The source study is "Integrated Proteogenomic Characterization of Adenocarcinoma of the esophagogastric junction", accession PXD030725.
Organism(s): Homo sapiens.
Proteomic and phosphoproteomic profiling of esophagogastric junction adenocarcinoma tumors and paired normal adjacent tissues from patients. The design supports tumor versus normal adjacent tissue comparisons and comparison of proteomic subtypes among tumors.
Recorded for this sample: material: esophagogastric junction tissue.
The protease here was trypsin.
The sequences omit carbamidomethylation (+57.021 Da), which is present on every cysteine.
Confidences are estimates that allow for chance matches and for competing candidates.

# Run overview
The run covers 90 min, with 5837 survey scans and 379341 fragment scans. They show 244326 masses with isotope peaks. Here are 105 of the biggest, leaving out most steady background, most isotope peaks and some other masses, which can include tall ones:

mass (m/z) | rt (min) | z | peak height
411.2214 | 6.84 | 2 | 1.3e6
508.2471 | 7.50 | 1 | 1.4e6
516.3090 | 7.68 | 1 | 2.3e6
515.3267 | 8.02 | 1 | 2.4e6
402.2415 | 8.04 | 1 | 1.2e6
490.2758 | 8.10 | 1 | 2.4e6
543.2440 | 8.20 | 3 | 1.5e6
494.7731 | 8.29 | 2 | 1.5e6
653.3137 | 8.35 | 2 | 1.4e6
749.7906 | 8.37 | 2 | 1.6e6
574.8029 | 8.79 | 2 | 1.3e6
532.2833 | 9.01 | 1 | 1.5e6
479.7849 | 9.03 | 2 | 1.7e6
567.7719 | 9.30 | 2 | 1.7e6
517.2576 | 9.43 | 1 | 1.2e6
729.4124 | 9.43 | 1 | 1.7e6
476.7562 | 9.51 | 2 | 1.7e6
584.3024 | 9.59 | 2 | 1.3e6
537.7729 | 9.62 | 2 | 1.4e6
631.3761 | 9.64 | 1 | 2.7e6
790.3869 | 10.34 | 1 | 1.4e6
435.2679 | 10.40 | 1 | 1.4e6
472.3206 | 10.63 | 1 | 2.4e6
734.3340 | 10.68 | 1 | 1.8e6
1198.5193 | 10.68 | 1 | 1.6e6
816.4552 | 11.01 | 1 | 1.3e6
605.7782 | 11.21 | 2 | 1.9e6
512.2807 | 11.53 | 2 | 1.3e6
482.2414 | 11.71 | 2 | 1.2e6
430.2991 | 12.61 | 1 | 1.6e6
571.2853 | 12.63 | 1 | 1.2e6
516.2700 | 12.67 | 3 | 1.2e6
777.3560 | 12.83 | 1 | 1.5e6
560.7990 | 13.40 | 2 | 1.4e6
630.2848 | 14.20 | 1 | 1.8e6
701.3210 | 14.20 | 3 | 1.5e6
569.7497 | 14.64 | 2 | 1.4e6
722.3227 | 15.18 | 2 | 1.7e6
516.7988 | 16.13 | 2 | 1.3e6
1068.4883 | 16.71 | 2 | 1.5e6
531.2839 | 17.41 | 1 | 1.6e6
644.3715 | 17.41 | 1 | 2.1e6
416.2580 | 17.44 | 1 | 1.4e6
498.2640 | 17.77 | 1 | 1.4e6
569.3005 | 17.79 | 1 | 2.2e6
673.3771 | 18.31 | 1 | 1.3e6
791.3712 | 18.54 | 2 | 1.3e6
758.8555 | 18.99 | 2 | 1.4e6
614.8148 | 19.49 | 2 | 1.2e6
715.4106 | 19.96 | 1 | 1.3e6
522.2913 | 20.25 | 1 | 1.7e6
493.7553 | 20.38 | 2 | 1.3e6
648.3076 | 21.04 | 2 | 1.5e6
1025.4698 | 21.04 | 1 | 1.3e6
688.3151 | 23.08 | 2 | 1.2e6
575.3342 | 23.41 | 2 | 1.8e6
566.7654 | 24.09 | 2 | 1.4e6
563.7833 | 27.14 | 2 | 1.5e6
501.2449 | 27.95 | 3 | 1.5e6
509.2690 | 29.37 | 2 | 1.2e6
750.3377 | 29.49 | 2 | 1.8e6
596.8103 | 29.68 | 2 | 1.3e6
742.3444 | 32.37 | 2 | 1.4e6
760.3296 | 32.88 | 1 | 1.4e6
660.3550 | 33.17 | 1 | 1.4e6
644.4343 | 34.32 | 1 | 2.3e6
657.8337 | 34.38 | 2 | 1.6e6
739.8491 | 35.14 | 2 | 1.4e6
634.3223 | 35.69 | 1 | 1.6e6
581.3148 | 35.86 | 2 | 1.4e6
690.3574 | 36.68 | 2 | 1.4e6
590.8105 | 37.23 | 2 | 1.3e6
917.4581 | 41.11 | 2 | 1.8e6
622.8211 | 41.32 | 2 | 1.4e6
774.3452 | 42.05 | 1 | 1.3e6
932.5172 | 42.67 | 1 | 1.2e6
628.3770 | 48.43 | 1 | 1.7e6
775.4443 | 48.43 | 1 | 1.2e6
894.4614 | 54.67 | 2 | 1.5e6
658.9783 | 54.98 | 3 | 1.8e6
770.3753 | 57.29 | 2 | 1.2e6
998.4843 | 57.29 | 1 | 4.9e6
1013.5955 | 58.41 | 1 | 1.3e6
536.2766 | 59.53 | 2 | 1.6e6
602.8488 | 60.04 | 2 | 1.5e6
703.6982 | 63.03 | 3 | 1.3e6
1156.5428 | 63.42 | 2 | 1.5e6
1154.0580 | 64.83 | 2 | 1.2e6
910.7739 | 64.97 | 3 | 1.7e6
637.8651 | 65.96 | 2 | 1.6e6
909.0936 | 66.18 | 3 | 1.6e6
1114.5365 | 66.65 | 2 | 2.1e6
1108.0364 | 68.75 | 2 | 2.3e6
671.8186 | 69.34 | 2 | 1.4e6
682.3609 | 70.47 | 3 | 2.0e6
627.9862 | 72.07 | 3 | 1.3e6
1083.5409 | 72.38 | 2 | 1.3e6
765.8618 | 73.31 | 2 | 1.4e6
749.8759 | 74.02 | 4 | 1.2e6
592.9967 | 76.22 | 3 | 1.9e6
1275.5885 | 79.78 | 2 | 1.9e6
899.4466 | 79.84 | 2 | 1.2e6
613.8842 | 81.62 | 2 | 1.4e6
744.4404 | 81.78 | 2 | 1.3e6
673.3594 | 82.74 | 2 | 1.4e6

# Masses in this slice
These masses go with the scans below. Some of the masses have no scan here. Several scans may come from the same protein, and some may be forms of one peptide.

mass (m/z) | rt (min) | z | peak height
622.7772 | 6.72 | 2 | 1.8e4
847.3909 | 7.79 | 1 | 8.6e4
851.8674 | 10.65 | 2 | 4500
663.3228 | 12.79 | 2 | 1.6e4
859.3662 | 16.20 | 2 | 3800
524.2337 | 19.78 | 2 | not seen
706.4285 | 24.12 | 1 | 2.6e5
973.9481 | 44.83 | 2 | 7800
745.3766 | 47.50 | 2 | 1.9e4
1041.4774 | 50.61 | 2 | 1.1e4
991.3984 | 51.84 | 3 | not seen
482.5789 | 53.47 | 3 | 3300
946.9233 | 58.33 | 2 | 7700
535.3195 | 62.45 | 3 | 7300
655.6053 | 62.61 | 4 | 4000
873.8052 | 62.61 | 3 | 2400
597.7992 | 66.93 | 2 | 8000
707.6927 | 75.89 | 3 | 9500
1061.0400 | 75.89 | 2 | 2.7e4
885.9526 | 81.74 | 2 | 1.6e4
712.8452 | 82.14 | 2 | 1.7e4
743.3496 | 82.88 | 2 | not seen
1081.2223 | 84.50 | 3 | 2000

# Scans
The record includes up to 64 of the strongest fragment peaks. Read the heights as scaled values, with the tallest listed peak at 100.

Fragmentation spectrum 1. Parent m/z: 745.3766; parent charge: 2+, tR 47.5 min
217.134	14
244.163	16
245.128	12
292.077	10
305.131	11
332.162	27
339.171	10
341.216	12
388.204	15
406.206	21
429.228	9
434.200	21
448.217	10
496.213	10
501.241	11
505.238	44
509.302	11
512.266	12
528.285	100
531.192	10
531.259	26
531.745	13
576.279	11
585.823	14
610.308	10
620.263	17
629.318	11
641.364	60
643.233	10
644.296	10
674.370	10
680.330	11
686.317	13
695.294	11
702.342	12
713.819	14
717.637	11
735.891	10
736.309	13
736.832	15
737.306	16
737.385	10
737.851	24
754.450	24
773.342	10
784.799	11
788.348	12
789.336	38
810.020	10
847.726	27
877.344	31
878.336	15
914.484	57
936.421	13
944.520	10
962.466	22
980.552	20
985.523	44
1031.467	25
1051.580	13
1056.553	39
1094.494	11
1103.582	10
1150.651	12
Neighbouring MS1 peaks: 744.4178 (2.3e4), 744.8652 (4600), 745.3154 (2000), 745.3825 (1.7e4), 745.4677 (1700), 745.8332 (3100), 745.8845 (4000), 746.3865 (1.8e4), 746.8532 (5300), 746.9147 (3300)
Fragment ions:
y_6 528.285
y_7 641.364
y_8 754.450
y_9 914.484
y_10 985.523
y_11 1056.553
y_12²⁺ 610.308
b_5 434.200
b_6 505.238
b_7 576.279
b_8 736.309
b_10 962.466
a_5 406.206
Rank 1: AAAGYAACLLPGAGAR [90%]
Protein: Biogenesis of lysosome-related organelles complex 1 subunit 4 (BLOC1S4, Q9NUP1)

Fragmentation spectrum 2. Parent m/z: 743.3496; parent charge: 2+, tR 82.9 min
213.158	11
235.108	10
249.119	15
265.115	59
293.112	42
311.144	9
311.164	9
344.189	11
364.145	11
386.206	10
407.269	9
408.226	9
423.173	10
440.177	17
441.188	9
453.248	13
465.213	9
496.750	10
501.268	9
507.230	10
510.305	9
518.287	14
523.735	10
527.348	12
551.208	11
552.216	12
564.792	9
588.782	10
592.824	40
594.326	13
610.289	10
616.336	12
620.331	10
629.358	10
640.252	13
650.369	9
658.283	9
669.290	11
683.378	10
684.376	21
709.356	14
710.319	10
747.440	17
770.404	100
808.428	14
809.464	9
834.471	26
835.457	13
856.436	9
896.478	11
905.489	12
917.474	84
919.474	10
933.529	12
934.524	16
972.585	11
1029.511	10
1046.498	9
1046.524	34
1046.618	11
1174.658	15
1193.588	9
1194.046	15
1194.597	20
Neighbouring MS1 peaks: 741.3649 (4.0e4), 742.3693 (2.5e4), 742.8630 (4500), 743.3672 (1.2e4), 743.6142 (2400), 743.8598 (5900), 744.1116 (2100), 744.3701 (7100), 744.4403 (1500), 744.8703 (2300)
Fragment ions:
y_3 407.269
y_5 683.378
y_6 770.404
y_7 917.474
y_8 1046.524
y_9 1193.588
b_2 293.112
b_3 440.177
y_8-NH3 1029.511
y_9-NH3²⁺ 588.782
b_4-H2O 551.208
a_2 265.115
internal FFL 408.226
Rank 1: EYFEFSEFFLK [99%]
Protein: Importin-8 (IPO8, O15397)

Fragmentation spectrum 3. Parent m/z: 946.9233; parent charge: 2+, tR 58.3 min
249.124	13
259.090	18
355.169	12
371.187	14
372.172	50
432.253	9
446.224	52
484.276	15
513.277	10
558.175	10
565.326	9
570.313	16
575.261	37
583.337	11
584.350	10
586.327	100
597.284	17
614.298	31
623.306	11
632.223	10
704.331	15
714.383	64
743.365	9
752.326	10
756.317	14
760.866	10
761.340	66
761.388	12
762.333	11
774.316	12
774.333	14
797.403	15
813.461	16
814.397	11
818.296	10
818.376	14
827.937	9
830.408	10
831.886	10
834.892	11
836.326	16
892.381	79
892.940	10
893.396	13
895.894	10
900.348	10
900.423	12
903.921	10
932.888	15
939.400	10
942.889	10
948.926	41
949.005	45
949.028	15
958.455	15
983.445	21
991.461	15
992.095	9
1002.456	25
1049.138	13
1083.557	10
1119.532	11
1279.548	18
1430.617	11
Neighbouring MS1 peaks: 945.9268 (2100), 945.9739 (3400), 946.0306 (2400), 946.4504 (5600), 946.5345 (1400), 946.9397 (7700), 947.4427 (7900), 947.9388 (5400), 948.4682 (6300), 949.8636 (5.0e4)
Fragment ions:
y_4 446.224
y_5 575.261
y_6 761.340
y_7 892.381
y_8 991.461
y_9 1119.532
y_10 1279.548
b_2 259.090
b_3 372.172
b_5 614.298
b_6 774.333
y_12-H2O²⁺ 752.326
b_6-H2O 756.317
b_8-H2O 983.445
b_11-NH3 1430.617
Rank 1: EEILECQVMWEPDSK [99%]
Protein: Acetoacetyl-CoA synthetase (AACS, Q86V21)

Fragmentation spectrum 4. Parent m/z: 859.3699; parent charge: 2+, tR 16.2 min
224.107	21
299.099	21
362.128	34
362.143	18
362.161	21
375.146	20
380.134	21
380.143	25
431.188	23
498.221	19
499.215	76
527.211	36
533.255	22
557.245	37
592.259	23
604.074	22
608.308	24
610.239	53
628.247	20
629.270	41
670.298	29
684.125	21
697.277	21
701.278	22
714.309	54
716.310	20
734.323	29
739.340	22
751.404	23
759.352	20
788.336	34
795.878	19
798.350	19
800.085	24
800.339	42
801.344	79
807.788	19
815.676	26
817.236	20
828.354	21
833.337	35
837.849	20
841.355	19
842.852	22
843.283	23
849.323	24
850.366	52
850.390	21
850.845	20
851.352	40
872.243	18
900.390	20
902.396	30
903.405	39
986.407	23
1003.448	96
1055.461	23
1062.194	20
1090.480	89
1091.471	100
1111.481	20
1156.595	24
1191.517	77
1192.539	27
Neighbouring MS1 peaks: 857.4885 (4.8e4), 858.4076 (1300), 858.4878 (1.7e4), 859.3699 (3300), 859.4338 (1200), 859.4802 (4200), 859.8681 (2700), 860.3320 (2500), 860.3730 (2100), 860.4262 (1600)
Fragment ions:
y_3 362.161
y_7 714.309
y_8 801.344
y_9 902.396
y_10 1003.448
y_11 1090.480
y_12 1191.517
y_14²⁺ 734.323
b_3 380.143
b_4 527.211
b_3-H2O 362.128
b_5-H2O 610.239
b_6-H2O 697.277
b_9-H2O 986.407
a_4 499.215
parent-H2O²⁺ 850.366
parent-NH3²⁺ 850.845
parent-NH3²⁺ isotope 851.352
Rank 1: YSEFTSTTSGTGHNQT [99%]
Protein: Adhesion G protein-coupled receptor E5 (ADGRE5, P48960)

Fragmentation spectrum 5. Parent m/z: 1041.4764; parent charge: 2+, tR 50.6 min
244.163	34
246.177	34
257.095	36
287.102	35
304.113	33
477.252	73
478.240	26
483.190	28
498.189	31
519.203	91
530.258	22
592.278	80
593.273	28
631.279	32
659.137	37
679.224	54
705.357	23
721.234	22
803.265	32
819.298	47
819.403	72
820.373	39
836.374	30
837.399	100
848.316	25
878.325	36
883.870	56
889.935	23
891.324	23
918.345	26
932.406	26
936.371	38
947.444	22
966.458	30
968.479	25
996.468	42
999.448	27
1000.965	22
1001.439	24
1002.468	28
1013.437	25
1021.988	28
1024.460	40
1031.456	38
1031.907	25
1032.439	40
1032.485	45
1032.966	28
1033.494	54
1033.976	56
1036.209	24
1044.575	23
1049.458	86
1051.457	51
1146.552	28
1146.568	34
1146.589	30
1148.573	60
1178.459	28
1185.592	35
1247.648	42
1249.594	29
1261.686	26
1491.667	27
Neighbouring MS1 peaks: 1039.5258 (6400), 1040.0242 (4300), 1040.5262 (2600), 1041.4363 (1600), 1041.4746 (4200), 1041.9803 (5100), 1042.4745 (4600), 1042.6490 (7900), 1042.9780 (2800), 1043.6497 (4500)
Fragment ions:
y_2 246.177
y_4 477.252
y_5 592.278
y_6 705.357
y_7 819.403
y_9 1033.494
y_10 1146.589
y_16²⁺ 889.935
y_17²⁺ 947.444
b_3 304.113
b_5 519.203
b_6 679.224
b_9 936.371
b_10 1049.458
y_15-H2O²⁺ 837.399
b_8-H2O 819.298
b_9-H2O 918.345
b_10-H2O 1031.456
b_10-NH3 1032.439
parent-H2O²⁺ 1032.485
parent-NH3²⁺ 1032.966
Rank 1: STDSQCGTVIDVNIDCAVK [99%]
Protein: (E3-independent) E2 ubiquitin-conjugating enzyme (UBE2O, Q9C0C9)

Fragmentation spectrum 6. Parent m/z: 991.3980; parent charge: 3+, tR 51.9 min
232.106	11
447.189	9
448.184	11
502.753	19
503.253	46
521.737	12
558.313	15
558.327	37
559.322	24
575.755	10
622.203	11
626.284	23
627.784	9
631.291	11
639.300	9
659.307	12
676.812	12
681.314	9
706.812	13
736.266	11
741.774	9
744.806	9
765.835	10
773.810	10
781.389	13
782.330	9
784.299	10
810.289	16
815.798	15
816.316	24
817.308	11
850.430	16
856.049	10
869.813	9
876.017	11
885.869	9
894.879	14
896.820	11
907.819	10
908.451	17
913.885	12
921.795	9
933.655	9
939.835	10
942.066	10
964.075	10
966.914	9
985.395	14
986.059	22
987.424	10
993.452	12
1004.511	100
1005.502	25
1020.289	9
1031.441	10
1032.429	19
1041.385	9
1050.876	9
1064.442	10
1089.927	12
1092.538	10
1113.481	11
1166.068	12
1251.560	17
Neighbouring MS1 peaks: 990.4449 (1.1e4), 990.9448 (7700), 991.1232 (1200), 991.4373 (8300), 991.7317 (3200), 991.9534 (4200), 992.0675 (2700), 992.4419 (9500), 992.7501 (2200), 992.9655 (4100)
Fragment ions:
y_6 558.327
y_8 850.430
y_10 1004.511
y_10²⁺ 502.753
y_12 1251.560
y_12²⁺ 626.284
y_16²⁺ 894.879
y_18²⁺ 966.914
y_19²⁺ 1031.441
b_6 810.289
y_16-H2O²⁺ 885.869
parent-H2O³⁺ 985.395
internal PGYE 447.189
Rank 1: FSDCWNTEGSYDCVCSPGYEPVSGAK [90%]
Protein: Adhesion G protein-coupled receptor E5 (ADGRE5, P48960) (or a close relative)

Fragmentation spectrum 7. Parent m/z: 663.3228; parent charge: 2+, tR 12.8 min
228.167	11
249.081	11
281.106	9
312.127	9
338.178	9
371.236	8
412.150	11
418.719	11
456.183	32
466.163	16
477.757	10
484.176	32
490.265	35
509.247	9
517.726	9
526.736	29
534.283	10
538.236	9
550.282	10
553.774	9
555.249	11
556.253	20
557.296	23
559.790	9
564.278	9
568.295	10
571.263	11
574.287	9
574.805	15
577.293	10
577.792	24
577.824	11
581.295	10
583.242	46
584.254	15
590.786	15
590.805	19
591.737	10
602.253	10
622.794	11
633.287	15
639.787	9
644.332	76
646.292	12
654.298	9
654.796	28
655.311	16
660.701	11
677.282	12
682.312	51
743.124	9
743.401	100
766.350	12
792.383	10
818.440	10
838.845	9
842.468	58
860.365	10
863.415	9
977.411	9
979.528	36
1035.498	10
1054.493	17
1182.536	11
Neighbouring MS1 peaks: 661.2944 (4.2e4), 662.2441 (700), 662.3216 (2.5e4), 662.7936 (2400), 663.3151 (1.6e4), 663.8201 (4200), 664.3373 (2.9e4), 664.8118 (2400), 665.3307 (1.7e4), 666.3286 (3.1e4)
Fragment ions:
y_3 371.236
y_5 557.296
y_6 644.332
y_7 743.401
y_8 842.468
y_9 979.528
y_9²⁺ 490.265
y_11²⁺ 577.293
b_5 484.176
b_6 583.242
b_7 682.312
y_11-H2O²⁺ 568.295
b_5-H2O 466.163
a_5 456.183
a_6 555.249
internal SSH 312.127
Rank 1: GDSSHVVSEGVPR [99%]
Protein: Biogenesis of lysosome-related organelles complex 1 subunit 4 (BLOC1S4, Q9NUP1)

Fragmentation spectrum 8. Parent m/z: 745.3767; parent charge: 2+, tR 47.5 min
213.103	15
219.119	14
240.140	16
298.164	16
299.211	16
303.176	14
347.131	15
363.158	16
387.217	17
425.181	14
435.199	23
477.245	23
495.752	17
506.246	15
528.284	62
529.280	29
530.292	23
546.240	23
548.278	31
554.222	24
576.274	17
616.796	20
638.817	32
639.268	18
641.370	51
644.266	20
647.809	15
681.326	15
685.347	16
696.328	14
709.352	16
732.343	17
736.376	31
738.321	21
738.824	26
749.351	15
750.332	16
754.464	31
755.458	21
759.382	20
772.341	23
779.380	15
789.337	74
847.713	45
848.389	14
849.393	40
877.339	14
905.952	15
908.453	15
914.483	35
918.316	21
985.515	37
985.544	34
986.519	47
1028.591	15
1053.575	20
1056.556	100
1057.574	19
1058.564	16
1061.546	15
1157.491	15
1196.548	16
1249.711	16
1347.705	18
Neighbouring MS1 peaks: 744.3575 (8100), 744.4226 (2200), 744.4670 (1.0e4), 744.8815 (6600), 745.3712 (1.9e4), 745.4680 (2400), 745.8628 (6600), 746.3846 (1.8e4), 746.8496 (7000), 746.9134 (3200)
The same precursor as scan 1 and at about the same time. The peaks in common include that scan's b_7, y_6, y_7, y_8, y_9, y_10 and y_11.
Fragment ions:
y_3 303.176
y_6 528.284
y_7 641.370
y_8 754.464
y_9 914.483
y_10 985.515
y_11 1056.556
y_13²⁺ 638.817
b_7 576.274
b_9 849.393
a_7 548.278
parent-H2O²⁺ 736.376
Rank 1: AAAGYAACLLPGAGAR [99%]
Protein: Biogenesis of lysosome-related organelles complex 1 subunit 4 (BLOC1S4, Q9NUP1)

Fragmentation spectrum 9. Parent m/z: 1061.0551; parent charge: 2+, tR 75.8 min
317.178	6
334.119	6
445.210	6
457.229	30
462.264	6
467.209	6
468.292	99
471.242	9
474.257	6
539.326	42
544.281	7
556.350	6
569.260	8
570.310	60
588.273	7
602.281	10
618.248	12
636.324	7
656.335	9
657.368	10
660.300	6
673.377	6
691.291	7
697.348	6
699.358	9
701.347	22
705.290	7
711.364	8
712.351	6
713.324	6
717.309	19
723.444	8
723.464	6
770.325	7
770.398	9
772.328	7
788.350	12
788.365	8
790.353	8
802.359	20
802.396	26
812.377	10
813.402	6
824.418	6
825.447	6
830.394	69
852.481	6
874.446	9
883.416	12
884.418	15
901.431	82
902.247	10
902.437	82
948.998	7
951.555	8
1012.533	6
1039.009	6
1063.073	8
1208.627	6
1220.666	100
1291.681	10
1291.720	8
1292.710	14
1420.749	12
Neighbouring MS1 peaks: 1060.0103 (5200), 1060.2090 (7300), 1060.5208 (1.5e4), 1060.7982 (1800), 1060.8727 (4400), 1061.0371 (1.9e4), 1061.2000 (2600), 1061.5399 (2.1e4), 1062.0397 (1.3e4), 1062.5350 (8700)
Fragment ions:
y_4 468.292
y_5 539.326
y_7 723.444
y_8 852.481
y_9 951.555
y_12 1220.666
y_13 1291.681
y_14 1420.749
b_4 457.229
b_5 570.310
b_6 701.347
b_7 830.394
b_8 901.431
y_16-NH3²⁺ 824.418
b_7-H2O 812.377
b_8-H2O 883.416
a_7 802.396
internal LMEA 445.210
b_8 isotope 902.437
Rank 1: LVDELMEAPGDVEALAPPVR [99%]
Protein: Adhesion G protein-coupled receptor E5 (ADGRE5, P48960)

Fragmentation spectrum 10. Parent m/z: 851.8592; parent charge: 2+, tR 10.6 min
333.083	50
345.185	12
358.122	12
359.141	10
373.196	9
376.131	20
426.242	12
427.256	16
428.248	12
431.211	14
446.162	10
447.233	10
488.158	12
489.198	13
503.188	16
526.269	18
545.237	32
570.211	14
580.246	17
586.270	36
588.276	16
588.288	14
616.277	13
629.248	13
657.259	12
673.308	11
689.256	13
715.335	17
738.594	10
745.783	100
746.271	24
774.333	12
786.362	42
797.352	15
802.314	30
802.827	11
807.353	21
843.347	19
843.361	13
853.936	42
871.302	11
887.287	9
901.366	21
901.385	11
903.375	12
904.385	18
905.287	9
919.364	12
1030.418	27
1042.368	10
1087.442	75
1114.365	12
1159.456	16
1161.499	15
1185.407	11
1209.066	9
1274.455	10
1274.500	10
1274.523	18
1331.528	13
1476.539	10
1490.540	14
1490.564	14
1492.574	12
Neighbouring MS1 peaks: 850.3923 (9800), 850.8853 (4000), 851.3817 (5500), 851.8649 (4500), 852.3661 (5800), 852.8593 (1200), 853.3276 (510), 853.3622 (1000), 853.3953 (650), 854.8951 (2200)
Fragment ions:
y_4 426.242
y_5 586.270
y_7 786.362
y_8 901.385
y_9 1030.418
y_10 1087.442
y_14 1490.564
y_14²⁺ 745.783
y_15²⁺ 802.314
b_3 373.196
b_5 545.237
b_6 616.277
b_7 673.308
y_13-NH3²⁺ 657.259
a_6 588.276
parent-NH3²⁺ 843.347
internal CGD 333.083
Rank 1: VLCGDAGEDAECHAAK [99%]
Protein: Importin-8 (IPO8, O15397)

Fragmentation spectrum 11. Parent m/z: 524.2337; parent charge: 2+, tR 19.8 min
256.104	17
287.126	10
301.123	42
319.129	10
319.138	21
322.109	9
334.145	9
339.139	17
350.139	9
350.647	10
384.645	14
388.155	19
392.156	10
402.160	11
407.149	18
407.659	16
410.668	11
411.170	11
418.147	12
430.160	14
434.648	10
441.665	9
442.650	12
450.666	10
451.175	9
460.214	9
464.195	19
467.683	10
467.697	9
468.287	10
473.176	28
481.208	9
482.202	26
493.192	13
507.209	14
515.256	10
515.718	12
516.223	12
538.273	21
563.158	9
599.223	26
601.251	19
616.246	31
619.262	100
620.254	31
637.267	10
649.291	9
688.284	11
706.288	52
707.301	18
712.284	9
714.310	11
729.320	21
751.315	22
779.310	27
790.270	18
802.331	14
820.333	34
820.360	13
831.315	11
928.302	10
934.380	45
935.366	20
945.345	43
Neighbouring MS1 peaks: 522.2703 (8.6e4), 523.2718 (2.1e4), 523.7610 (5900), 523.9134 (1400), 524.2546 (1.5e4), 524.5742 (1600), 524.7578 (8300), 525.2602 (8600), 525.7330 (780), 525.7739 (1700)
Fragment ions: nothing assigned
Rank 1: not identified

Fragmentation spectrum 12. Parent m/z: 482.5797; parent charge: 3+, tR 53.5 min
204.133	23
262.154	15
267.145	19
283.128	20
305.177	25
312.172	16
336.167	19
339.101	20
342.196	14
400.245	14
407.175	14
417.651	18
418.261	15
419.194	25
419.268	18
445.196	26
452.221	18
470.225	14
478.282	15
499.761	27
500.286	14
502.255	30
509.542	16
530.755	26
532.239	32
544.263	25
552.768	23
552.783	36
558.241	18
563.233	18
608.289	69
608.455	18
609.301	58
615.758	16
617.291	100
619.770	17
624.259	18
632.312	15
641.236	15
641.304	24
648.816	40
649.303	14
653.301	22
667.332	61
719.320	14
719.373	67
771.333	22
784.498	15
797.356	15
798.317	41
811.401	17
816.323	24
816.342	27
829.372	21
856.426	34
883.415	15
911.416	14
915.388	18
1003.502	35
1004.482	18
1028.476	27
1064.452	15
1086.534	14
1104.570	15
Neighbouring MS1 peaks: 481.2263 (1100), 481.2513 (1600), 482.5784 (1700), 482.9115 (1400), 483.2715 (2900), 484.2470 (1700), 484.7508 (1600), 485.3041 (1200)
Fragment ions:
y_2 204.133
y_3 305.177
y_4 418.261
y_6 719.373
y_7 856.426
y_8 1003.502
y_8²⁺ 502.255
y_9²⁺ 552.783
y_10²⁺ 617.291
b_3 342.196
b_8 1028.476
y_4-H2O 400.245
y_9-H2O 1086.534
y_9-NH3²⁺ 544.263
y_10-H2O²⁺ 608.289
b_11-H2O²⁺ 641.304
Rank 1: LVETFHDWITGK [99%]
Protein: Dihydropteridine reductase (QDPR, P09417)

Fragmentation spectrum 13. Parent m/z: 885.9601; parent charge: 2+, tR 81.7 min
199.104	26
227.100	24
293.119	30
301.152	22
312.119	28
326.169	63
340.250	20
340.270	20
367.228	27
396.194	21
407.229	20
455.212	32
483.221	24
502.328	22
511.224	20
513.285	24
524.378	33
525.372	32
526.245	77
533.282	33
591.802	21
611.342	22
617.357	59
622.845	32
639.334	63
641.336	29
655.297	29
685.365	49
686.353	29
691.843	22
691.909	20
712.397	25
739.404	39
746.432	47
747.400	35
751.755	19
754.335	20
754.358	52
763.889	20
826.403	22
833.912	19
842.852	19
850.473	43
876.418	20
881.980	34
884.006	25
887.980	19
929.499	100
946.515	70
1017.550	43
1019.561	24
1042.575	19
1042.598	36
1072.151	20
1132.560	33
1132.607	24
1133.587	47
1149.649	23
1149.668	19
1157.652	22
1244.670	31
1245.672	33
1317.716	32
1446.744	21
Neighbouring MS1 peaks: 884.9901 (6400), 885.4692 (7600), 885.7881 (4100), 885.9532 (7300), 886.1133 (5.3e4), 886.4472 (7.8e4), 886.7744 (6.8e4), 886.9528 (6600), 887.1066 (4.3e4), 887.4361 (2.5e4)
Fragment ions:
y_4 502.328
y_5 617.357
y_8 946.515
y_9 1017.550
y_10 1132.560
y_11 1245.672
b_2 227.100
b_3 326.169
b_4 455.212
b_5 526.245
b_6 639.334
b_7 754.358
y_8-NH3 929.499
y_14-H2O²⁺ 763.889
a_2 199.104
Rank 1: PEVEALDASLEDLLTR [99%]
Protein: Biogenesis of lysosome-related organelles complex 1 subunit 4 (BLOC1S4, Q9NUP1)

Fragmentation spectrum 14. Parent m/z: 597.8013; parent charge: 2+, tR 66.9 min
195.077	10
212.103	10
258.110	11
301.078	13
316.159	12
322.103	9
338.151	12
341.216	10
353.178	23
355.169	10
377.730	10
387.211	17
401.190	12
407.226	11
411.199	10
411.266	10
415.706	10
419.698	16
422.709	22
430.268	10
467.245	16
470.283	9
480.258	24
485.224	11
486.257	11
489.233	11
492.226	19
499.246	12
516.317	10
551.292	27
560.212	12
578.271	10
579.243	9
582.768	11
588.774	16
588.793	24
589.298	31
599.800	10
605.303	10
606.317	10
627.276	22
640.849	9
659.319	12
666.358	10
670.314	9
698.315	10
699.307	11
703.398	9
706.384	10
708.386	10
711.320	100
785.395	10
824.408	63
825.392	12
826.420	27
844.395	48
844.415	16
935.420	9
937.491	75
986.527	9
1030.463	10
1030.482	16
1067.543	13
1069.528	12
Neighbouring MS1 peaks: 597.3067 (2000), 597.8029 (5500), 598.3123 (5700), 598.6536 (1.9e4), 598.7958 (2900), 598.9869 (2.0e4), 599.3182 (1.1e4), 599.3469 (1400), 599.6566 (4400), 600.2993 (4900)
Fragment ions:
y_3 480.258
y_4 551.292
y_5 711.320
y_6 824.408
y_7 937.491
b_2 258.110
y_2-NH3 316.159
b_3-H2O 353.178
b_4-NH3 467.245
b_5-NH3 627.276
b_6-NH3 698.315
b_7-H2O 844.395
b_8-H2O 1030.482
parent-H2O²⁺ 588.793
internal LCAF 492.226
parent-H2O²⁺ isotope 589.298
Rank 1: QELLCAFWK [99%]
Protein: Adhesion G protein-coupled receptor E5 (ADGRE5, P48960)

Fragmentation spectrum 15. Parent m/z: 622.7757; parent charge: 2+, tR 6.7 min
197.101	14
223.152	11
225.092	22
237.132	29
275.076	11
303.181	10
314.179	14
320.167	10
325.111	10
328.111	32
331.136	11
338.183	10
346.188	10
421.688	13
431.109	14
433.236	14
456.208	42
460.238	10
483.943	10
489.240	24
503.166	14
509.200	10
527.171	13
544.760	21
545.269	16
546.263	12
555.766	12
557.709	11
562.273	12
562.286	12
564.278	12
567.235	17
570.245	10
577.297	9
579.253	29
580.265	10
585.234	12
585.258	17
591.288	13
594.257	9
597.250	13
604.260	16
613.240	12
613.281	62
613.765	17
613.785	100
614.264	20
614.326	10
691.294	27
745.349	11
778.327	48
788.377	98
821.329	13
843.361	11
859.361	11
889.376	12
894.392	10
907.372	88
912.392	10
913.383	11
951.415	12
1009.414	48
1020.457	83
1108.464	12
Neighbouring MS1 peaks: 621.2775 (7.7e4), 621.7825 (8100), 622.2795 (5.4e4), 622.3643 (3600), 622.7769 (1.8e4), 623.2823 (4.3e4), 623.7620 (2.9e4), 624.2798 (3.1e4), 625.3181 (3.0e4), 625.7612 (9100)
Fragment ions:
y_3 303.181
y_5 489.240
y_6 604.260
y_7 691.294
y_8 778.327
y_9 907.372
y_10 1020.457
y_11²⁺ 579.253
b_3 338.183
y_9-H2O 889.376
b_3-H2O 320.167
a_2 197.101
parent-H2O²⁺ 613.765
parent-NH3²⁺ 614.264
Rank 1: SHLESSDGEAGR [99%]
Protein: Adhesion G protein-coupled receptor E5 (ADGRE5, P48960)

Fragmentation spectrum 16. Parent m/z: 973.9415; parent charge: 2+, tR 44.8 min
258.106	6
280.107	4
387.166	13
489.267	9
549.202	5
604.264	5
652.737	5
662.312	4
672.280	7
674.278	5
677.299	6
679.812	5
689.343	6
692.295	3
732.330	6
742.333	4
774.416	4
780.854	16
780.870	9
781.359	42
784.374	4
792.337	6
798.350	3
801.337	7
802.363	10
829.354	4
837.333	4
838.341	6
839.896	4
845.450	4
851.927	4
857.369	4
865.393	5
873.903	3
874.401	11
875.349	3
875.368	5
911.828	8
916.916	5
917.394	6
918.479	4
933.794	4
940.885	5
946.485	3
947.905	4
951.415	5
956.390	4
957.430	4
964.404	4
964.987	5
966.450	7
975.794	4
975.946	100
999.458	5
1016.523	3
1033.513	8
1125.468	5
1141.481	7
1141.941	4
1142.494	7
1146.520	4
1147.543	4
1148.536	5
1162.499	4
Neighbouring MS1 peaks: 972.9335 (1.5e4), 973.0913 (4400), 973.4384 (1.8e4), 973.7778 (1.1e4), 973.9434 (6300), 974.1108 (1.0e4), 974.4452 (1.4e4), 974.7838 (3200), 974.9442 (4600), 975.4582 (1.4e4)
Fragment ions:
y_6 677.299
y_7 837.333
y_10 1146.520
y_13²⁺ 732.330
y_14²⁺ 780.854
y_15²⁺ 873.903
b_3 387.166
b_7 801.337
y_12-H2O²⁺ 679.812
y_15-NH3²⁺ 865.393
Rank 1: AEWPSETPVLCQQCGGK [55%]
Protein: (E3-independent) E2 ubiquitin-conjugating enzyme (UBE2O, Q9C0C9), if the peptide is right

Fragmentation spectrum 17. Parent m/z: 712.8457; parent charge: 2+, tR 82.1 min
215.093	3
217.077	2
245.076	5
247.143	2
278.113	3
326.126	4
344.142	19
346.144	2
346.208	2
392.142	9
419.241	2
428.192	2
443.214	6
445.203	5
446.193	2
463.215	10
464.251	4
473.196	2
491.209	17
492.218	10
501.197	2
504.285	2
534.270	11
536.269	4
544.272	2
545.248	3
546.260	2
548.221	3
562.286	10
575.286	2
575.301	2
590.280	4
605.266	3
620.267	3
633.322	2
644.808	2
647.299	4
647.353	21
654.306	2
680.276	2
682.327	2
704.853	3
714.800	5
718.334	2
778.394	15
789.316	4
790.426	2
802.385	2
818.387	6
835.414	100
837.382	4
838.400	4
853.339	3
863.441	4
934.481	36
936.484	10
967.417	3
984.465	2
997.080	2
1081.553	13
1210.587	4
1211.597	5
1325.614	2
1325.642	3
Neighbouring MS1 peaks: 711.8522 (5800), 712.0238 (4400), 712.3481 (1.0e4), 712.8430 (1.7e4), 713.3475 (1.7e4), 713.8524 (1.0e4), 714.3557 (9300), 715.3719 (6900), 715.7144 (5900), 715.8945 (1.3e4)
Fragment ions:
y_3 419.241
y_4 534.270
y_5 647.353
y_6 778.394
y_7 835.414
y_8 934.481
y_9 1081.553
y_10 1210.587
y_11 1325.614
b_3 344.142
b_4 491.209
b_5 590.280
b_6 647.299
y_7-NH3 818.387
y_11-H2O²⁺ 654.306
b_4-H2O 473.196
a_4 463.215
a_5 562.286
internal DE 245.076
internal FV 247.143
internal DEF 392.142
y_10 isotope 1211.597
Rank 1: VDEFVGMLDMLR [99%]
Protein: Biogenesis of lysosome-related organelles complex 1 subunit 4 (BLOC1S4, Q9NUP1)

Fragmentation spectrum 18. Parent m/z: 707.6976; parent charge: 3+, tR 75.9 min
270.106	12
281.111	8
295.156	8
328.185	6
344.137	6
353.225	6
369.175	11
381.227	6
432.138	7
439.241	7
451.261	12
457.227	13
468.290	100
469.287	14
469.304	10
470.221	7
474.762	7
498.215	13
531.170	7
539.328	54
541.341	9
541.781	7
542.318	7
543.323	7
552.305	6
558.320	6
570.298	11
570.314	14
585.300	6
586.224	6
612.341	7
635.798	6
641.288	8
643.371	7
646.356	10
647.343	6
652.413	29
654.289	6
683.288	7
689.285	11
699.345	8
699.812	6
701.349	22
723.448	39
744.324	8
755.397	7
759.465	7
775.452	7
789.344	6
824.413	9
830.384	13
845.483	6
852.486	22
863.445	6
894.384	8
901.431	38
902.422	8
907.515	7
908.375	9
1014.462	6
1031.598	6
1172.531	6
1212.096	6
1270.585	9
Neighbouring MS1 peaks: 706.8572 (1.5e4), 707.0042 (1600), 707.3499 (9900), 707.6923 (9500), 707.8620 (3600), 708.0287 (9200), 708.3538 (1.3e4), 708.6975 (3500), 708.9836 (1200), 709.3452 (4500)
The same neutral mass as scan 9, in a different charge state and at about the same time. The peaks in common include that scan's b_5, b_6, b_7, b_8, y_4, y_5, y_7 and y_8.
Fragment ions:
y_4 468.290
y_5 539.328
y_6 652.413
y_7 723.448
y_8 852.486
y_13²⁺ 646.356
b_3 328.185
b_4 457.227
b_5 570.314
b_6 701.349
b_7 830.384
b_8 901.431
y_4-NH3 451.261
y_16-NH3²⁺ 824.413
b_5-H2O 552.305
a_5 542.318
internal PGD 270.106
internal PGDV 369.175
internal PGDVE 498.215
Rank 1: LVDELMEAPGDVEALAPPVR [99%]
Protein: Adhesion G protein-coupled receptor E5 (ADGRE5, P48960)

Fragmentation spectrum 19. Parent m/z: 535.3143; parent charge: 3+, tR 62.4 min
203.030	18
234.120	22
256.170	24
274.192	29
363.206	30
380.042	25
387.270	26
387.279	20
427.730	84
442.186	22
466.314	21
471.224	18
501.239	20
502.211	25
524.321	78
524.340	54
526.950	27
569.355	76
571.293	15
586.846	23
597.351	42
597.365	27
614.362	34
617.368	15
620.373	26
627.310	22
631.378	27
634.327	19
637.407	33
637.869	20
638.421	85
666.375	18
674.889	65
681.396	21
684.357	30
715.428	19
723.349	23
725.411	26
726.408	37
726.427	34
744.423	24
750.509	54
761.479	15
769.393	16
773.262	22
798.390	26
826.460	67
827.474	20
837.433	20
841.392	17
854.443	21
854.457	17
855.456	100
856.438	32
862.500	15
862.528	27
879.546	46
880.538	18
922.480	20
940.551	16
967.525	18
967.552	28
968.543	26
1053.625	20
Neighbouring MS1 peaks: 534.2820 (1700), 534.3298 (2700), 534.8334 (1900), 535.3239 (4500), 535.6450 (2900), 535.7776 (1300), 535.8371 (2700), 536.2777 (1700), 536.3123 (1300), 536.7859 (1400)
Fragment ions:
y_2 274.192
y_3 387.270
y_4 524.321
y_5 637.407
y_6 750.509
y_7 879.546
y_11²⁺ 674.889
b_4 466.314
b_5 597.351
b_6 725.411
b_6²⁺ 363.206
b_7 854.457
b_7²⁺ 427.730
b_8 967.552
b_12²⁺ 715.428
y_7-NH3 862.528
y_10-H2O²⁺ 617.368
y_11-NH3²⁺ 666.375
y_12-NH3²⁺ 744.423
b_7-NH3 837.433
a_5 569.355
a_7 826.460
Rank 1: VRPIMQELLHIVR [99%]
Protein: Importin-8 (IPO8, O15397)

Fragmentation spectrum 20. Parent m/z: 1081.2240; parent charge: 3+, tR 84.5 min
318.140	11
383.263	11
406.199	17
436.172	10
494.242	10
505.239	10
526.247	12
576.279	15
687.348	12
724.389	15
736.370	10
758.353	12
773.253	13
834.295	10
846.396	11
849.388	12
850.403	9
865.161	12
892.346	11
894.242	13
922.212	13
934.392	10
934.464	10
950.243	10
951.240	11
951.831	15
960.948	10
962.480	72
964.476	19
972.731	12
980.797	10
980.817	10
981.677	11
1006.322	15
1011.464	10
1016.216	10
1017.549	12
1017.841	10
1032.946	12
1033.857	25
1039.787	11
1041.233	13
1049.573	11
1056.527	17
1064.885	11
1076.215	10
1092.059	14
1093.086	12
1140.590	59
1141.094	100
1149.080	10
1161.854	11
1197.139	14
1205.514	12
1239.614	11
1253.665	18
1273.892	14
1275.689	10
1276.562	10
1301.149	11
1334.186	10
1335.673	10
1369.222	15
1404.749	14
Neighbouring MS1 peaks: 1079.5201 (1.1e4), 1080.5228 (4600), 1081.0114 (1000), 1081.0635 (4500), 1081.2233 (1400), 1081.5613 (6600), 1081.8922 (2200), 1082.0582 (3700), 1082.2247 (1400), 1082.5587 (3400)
Compared with scan 1, the neutral mass is about 1751.91 Da heavier. The peaks in common include that scan's b_6, b_7 and b_10.
Fragment ions:
y_9 1017.549
y_21²⁺ 1092.059
y_22²⁺ 1140.590
y_23²⁺ 1197.139
y_24²⁺ 1253.665
y_26²⁺ 1369.222
y_27²⁺ 1404.749
y_30³⁺ 1033.857
b_6 505.239
b_7 576.279
b_9 849.388
b_10 962.480
b_16²⁺ 736.370
b_26-H2O²⁺ 1239.614
internal PEVEA 526.247
y_22²⁺ isotope 1141.094
Rank 1: AAAGYAACLLPGAGARPEVEALDASLEDLLTR [90%]
Protein: Biogenesis of lysosome-related organelles complex 1 subunit 4 (BLOC1S4, Q9NUP1)

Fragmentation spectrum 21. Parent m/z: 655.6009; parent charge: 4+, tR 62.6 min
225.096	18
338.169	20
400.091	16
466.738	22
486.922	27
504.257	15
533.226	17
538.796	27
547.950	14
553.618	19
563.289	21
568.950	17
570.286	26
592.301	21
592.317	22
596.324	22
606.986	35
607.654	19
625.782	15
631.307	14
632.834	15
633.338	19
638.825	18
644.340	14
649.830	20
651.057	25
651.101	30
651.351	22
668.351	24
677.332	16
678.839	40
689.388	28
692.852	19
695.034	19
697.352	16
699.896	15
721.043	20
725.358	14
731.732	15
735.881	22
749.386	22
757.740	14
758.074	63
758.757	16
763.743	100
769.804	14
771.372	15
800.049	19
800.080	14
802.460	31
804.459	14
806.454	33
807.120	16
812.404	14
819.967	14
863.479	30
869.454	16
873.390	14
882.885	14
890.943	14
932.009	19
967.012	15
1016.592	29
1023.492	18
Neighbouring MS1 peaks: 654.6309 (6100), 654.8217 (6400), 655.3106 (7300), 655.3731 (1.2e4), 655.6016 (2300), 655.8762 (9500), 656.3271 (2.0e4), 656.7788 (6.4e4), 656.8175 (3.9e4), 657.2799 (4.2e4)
Fragment ions:
y_7 689.388
y_8 802.460
y_10 1016.592
y_15²⁺ 819.967
y_16²⁺ 863.479
y_17²⁺ 932.009
y_21³⁺ 763.743
y_22³⁺ 806.454
b_12²⁺ 677.332
b_15³⁺ 568.950
b_17³⁺ 644.340
b_13-NH3²⁺ 725.358
parent-H2O⁴⁺ 651.101
parent-NH3⁴⁺ 651.351
Rank 1: AMKPVETHSLQMLHTILSTGSPLK [90%]
Protein: Acetoacetyl-CoA synthetase (AACS, Q86V21)

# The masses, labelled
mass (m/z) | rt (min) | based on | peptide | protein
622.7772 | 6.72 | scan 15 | SHLESSDGEAGR | ADGRE5
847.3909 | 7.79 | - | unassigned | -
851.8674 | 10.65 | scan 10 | VLCGDAGEDAECHAAK | IPO8
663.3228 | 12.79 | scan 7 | GDSSHVVSEGVPR | BLOC1S4
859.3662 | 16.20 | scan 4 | YSEFTSTTSGTGHNQT | ADGRE5
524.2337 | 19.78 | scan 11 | unassigned | -
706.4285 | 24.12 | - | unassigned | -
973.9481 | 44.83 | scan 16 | AEWPSETPVLCQQCGGK (uncertain) | UBE2O, if the peptide is right
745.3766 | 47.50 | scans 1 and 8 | AAAGYAACLLPGAGAR | BLOC1S4
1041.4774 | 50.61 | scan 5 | STDSQCGTVIDVNIDCAVK | UBE2O
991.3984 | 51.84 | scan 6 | FSDCWNTEGSYDCVCSPGYEPVSGAK | ADGRE5 (or a close relative)
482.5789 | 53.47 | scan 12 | LVETFHDWITGK | QDPR
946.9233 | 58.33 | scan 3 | EEILECQVMWEPDSK | AACS
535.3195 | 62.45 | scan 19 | VRPIMQELLHIVR | IPO8
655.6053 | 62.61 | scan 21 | AMKPVETHSLQMLHTILSTGSPLK | AACS
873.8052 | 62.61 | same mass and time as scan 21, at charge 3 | AMKPVETHSLQMLHTILSTGSPLK | AACS
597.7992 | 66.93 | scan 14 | QELLCAFWK | ADGRE5
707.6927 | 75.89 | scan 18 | LVDELMEAPGDVEALAPPVR | ADGRE5
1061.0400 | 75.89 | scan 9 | LVDELMEAPGDVEALAPPVR | ADGRE5
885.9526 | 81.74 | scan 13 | PEVEALDASLEDLLTR | BLOC1S4
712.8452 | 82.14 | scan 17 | VDEFVGMLDMLR | BLOC1S4
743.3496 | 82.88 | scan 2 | EYFEFSEFFLK | IPO8
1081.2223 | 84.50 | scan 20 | AAAGYAACLLPGAGARPEVEALDASLEDLLTR | BLOC1S4

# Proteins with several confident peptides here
- Scans 1, 7, 8, 13, 17 and 20: 5 peptides of Biogenesis of lysosome-related organelles complex 1 subunit 4 (BLOC1S4, Q9NUP1). These scans cover residues 64-120 of its 217 residues.
- Scans 2, 10 and 19: 3 peptides of Importin-8 (IPO8, O15397). These scans cover residues 285-295, 540-552 and 725-740 of its 1037 residues.
- Scans 3 and 21: 2 peptides of Acetoacetyl-CoA synthetase (AACS, Q86V21). These scans cover residues 10-24 and 392-415 of its 672 residues.
- Scans 4, 6, 9, 14, 15 and 18: 5 peptides of Adhesion G protein-coupled receptor E5 (ADGRE5, P48960). These scans cover residues 79-104, 304-323, 467-478, 491-499 and 810-825 of its 835 residues. 1 of the peptides could also come from a close relative.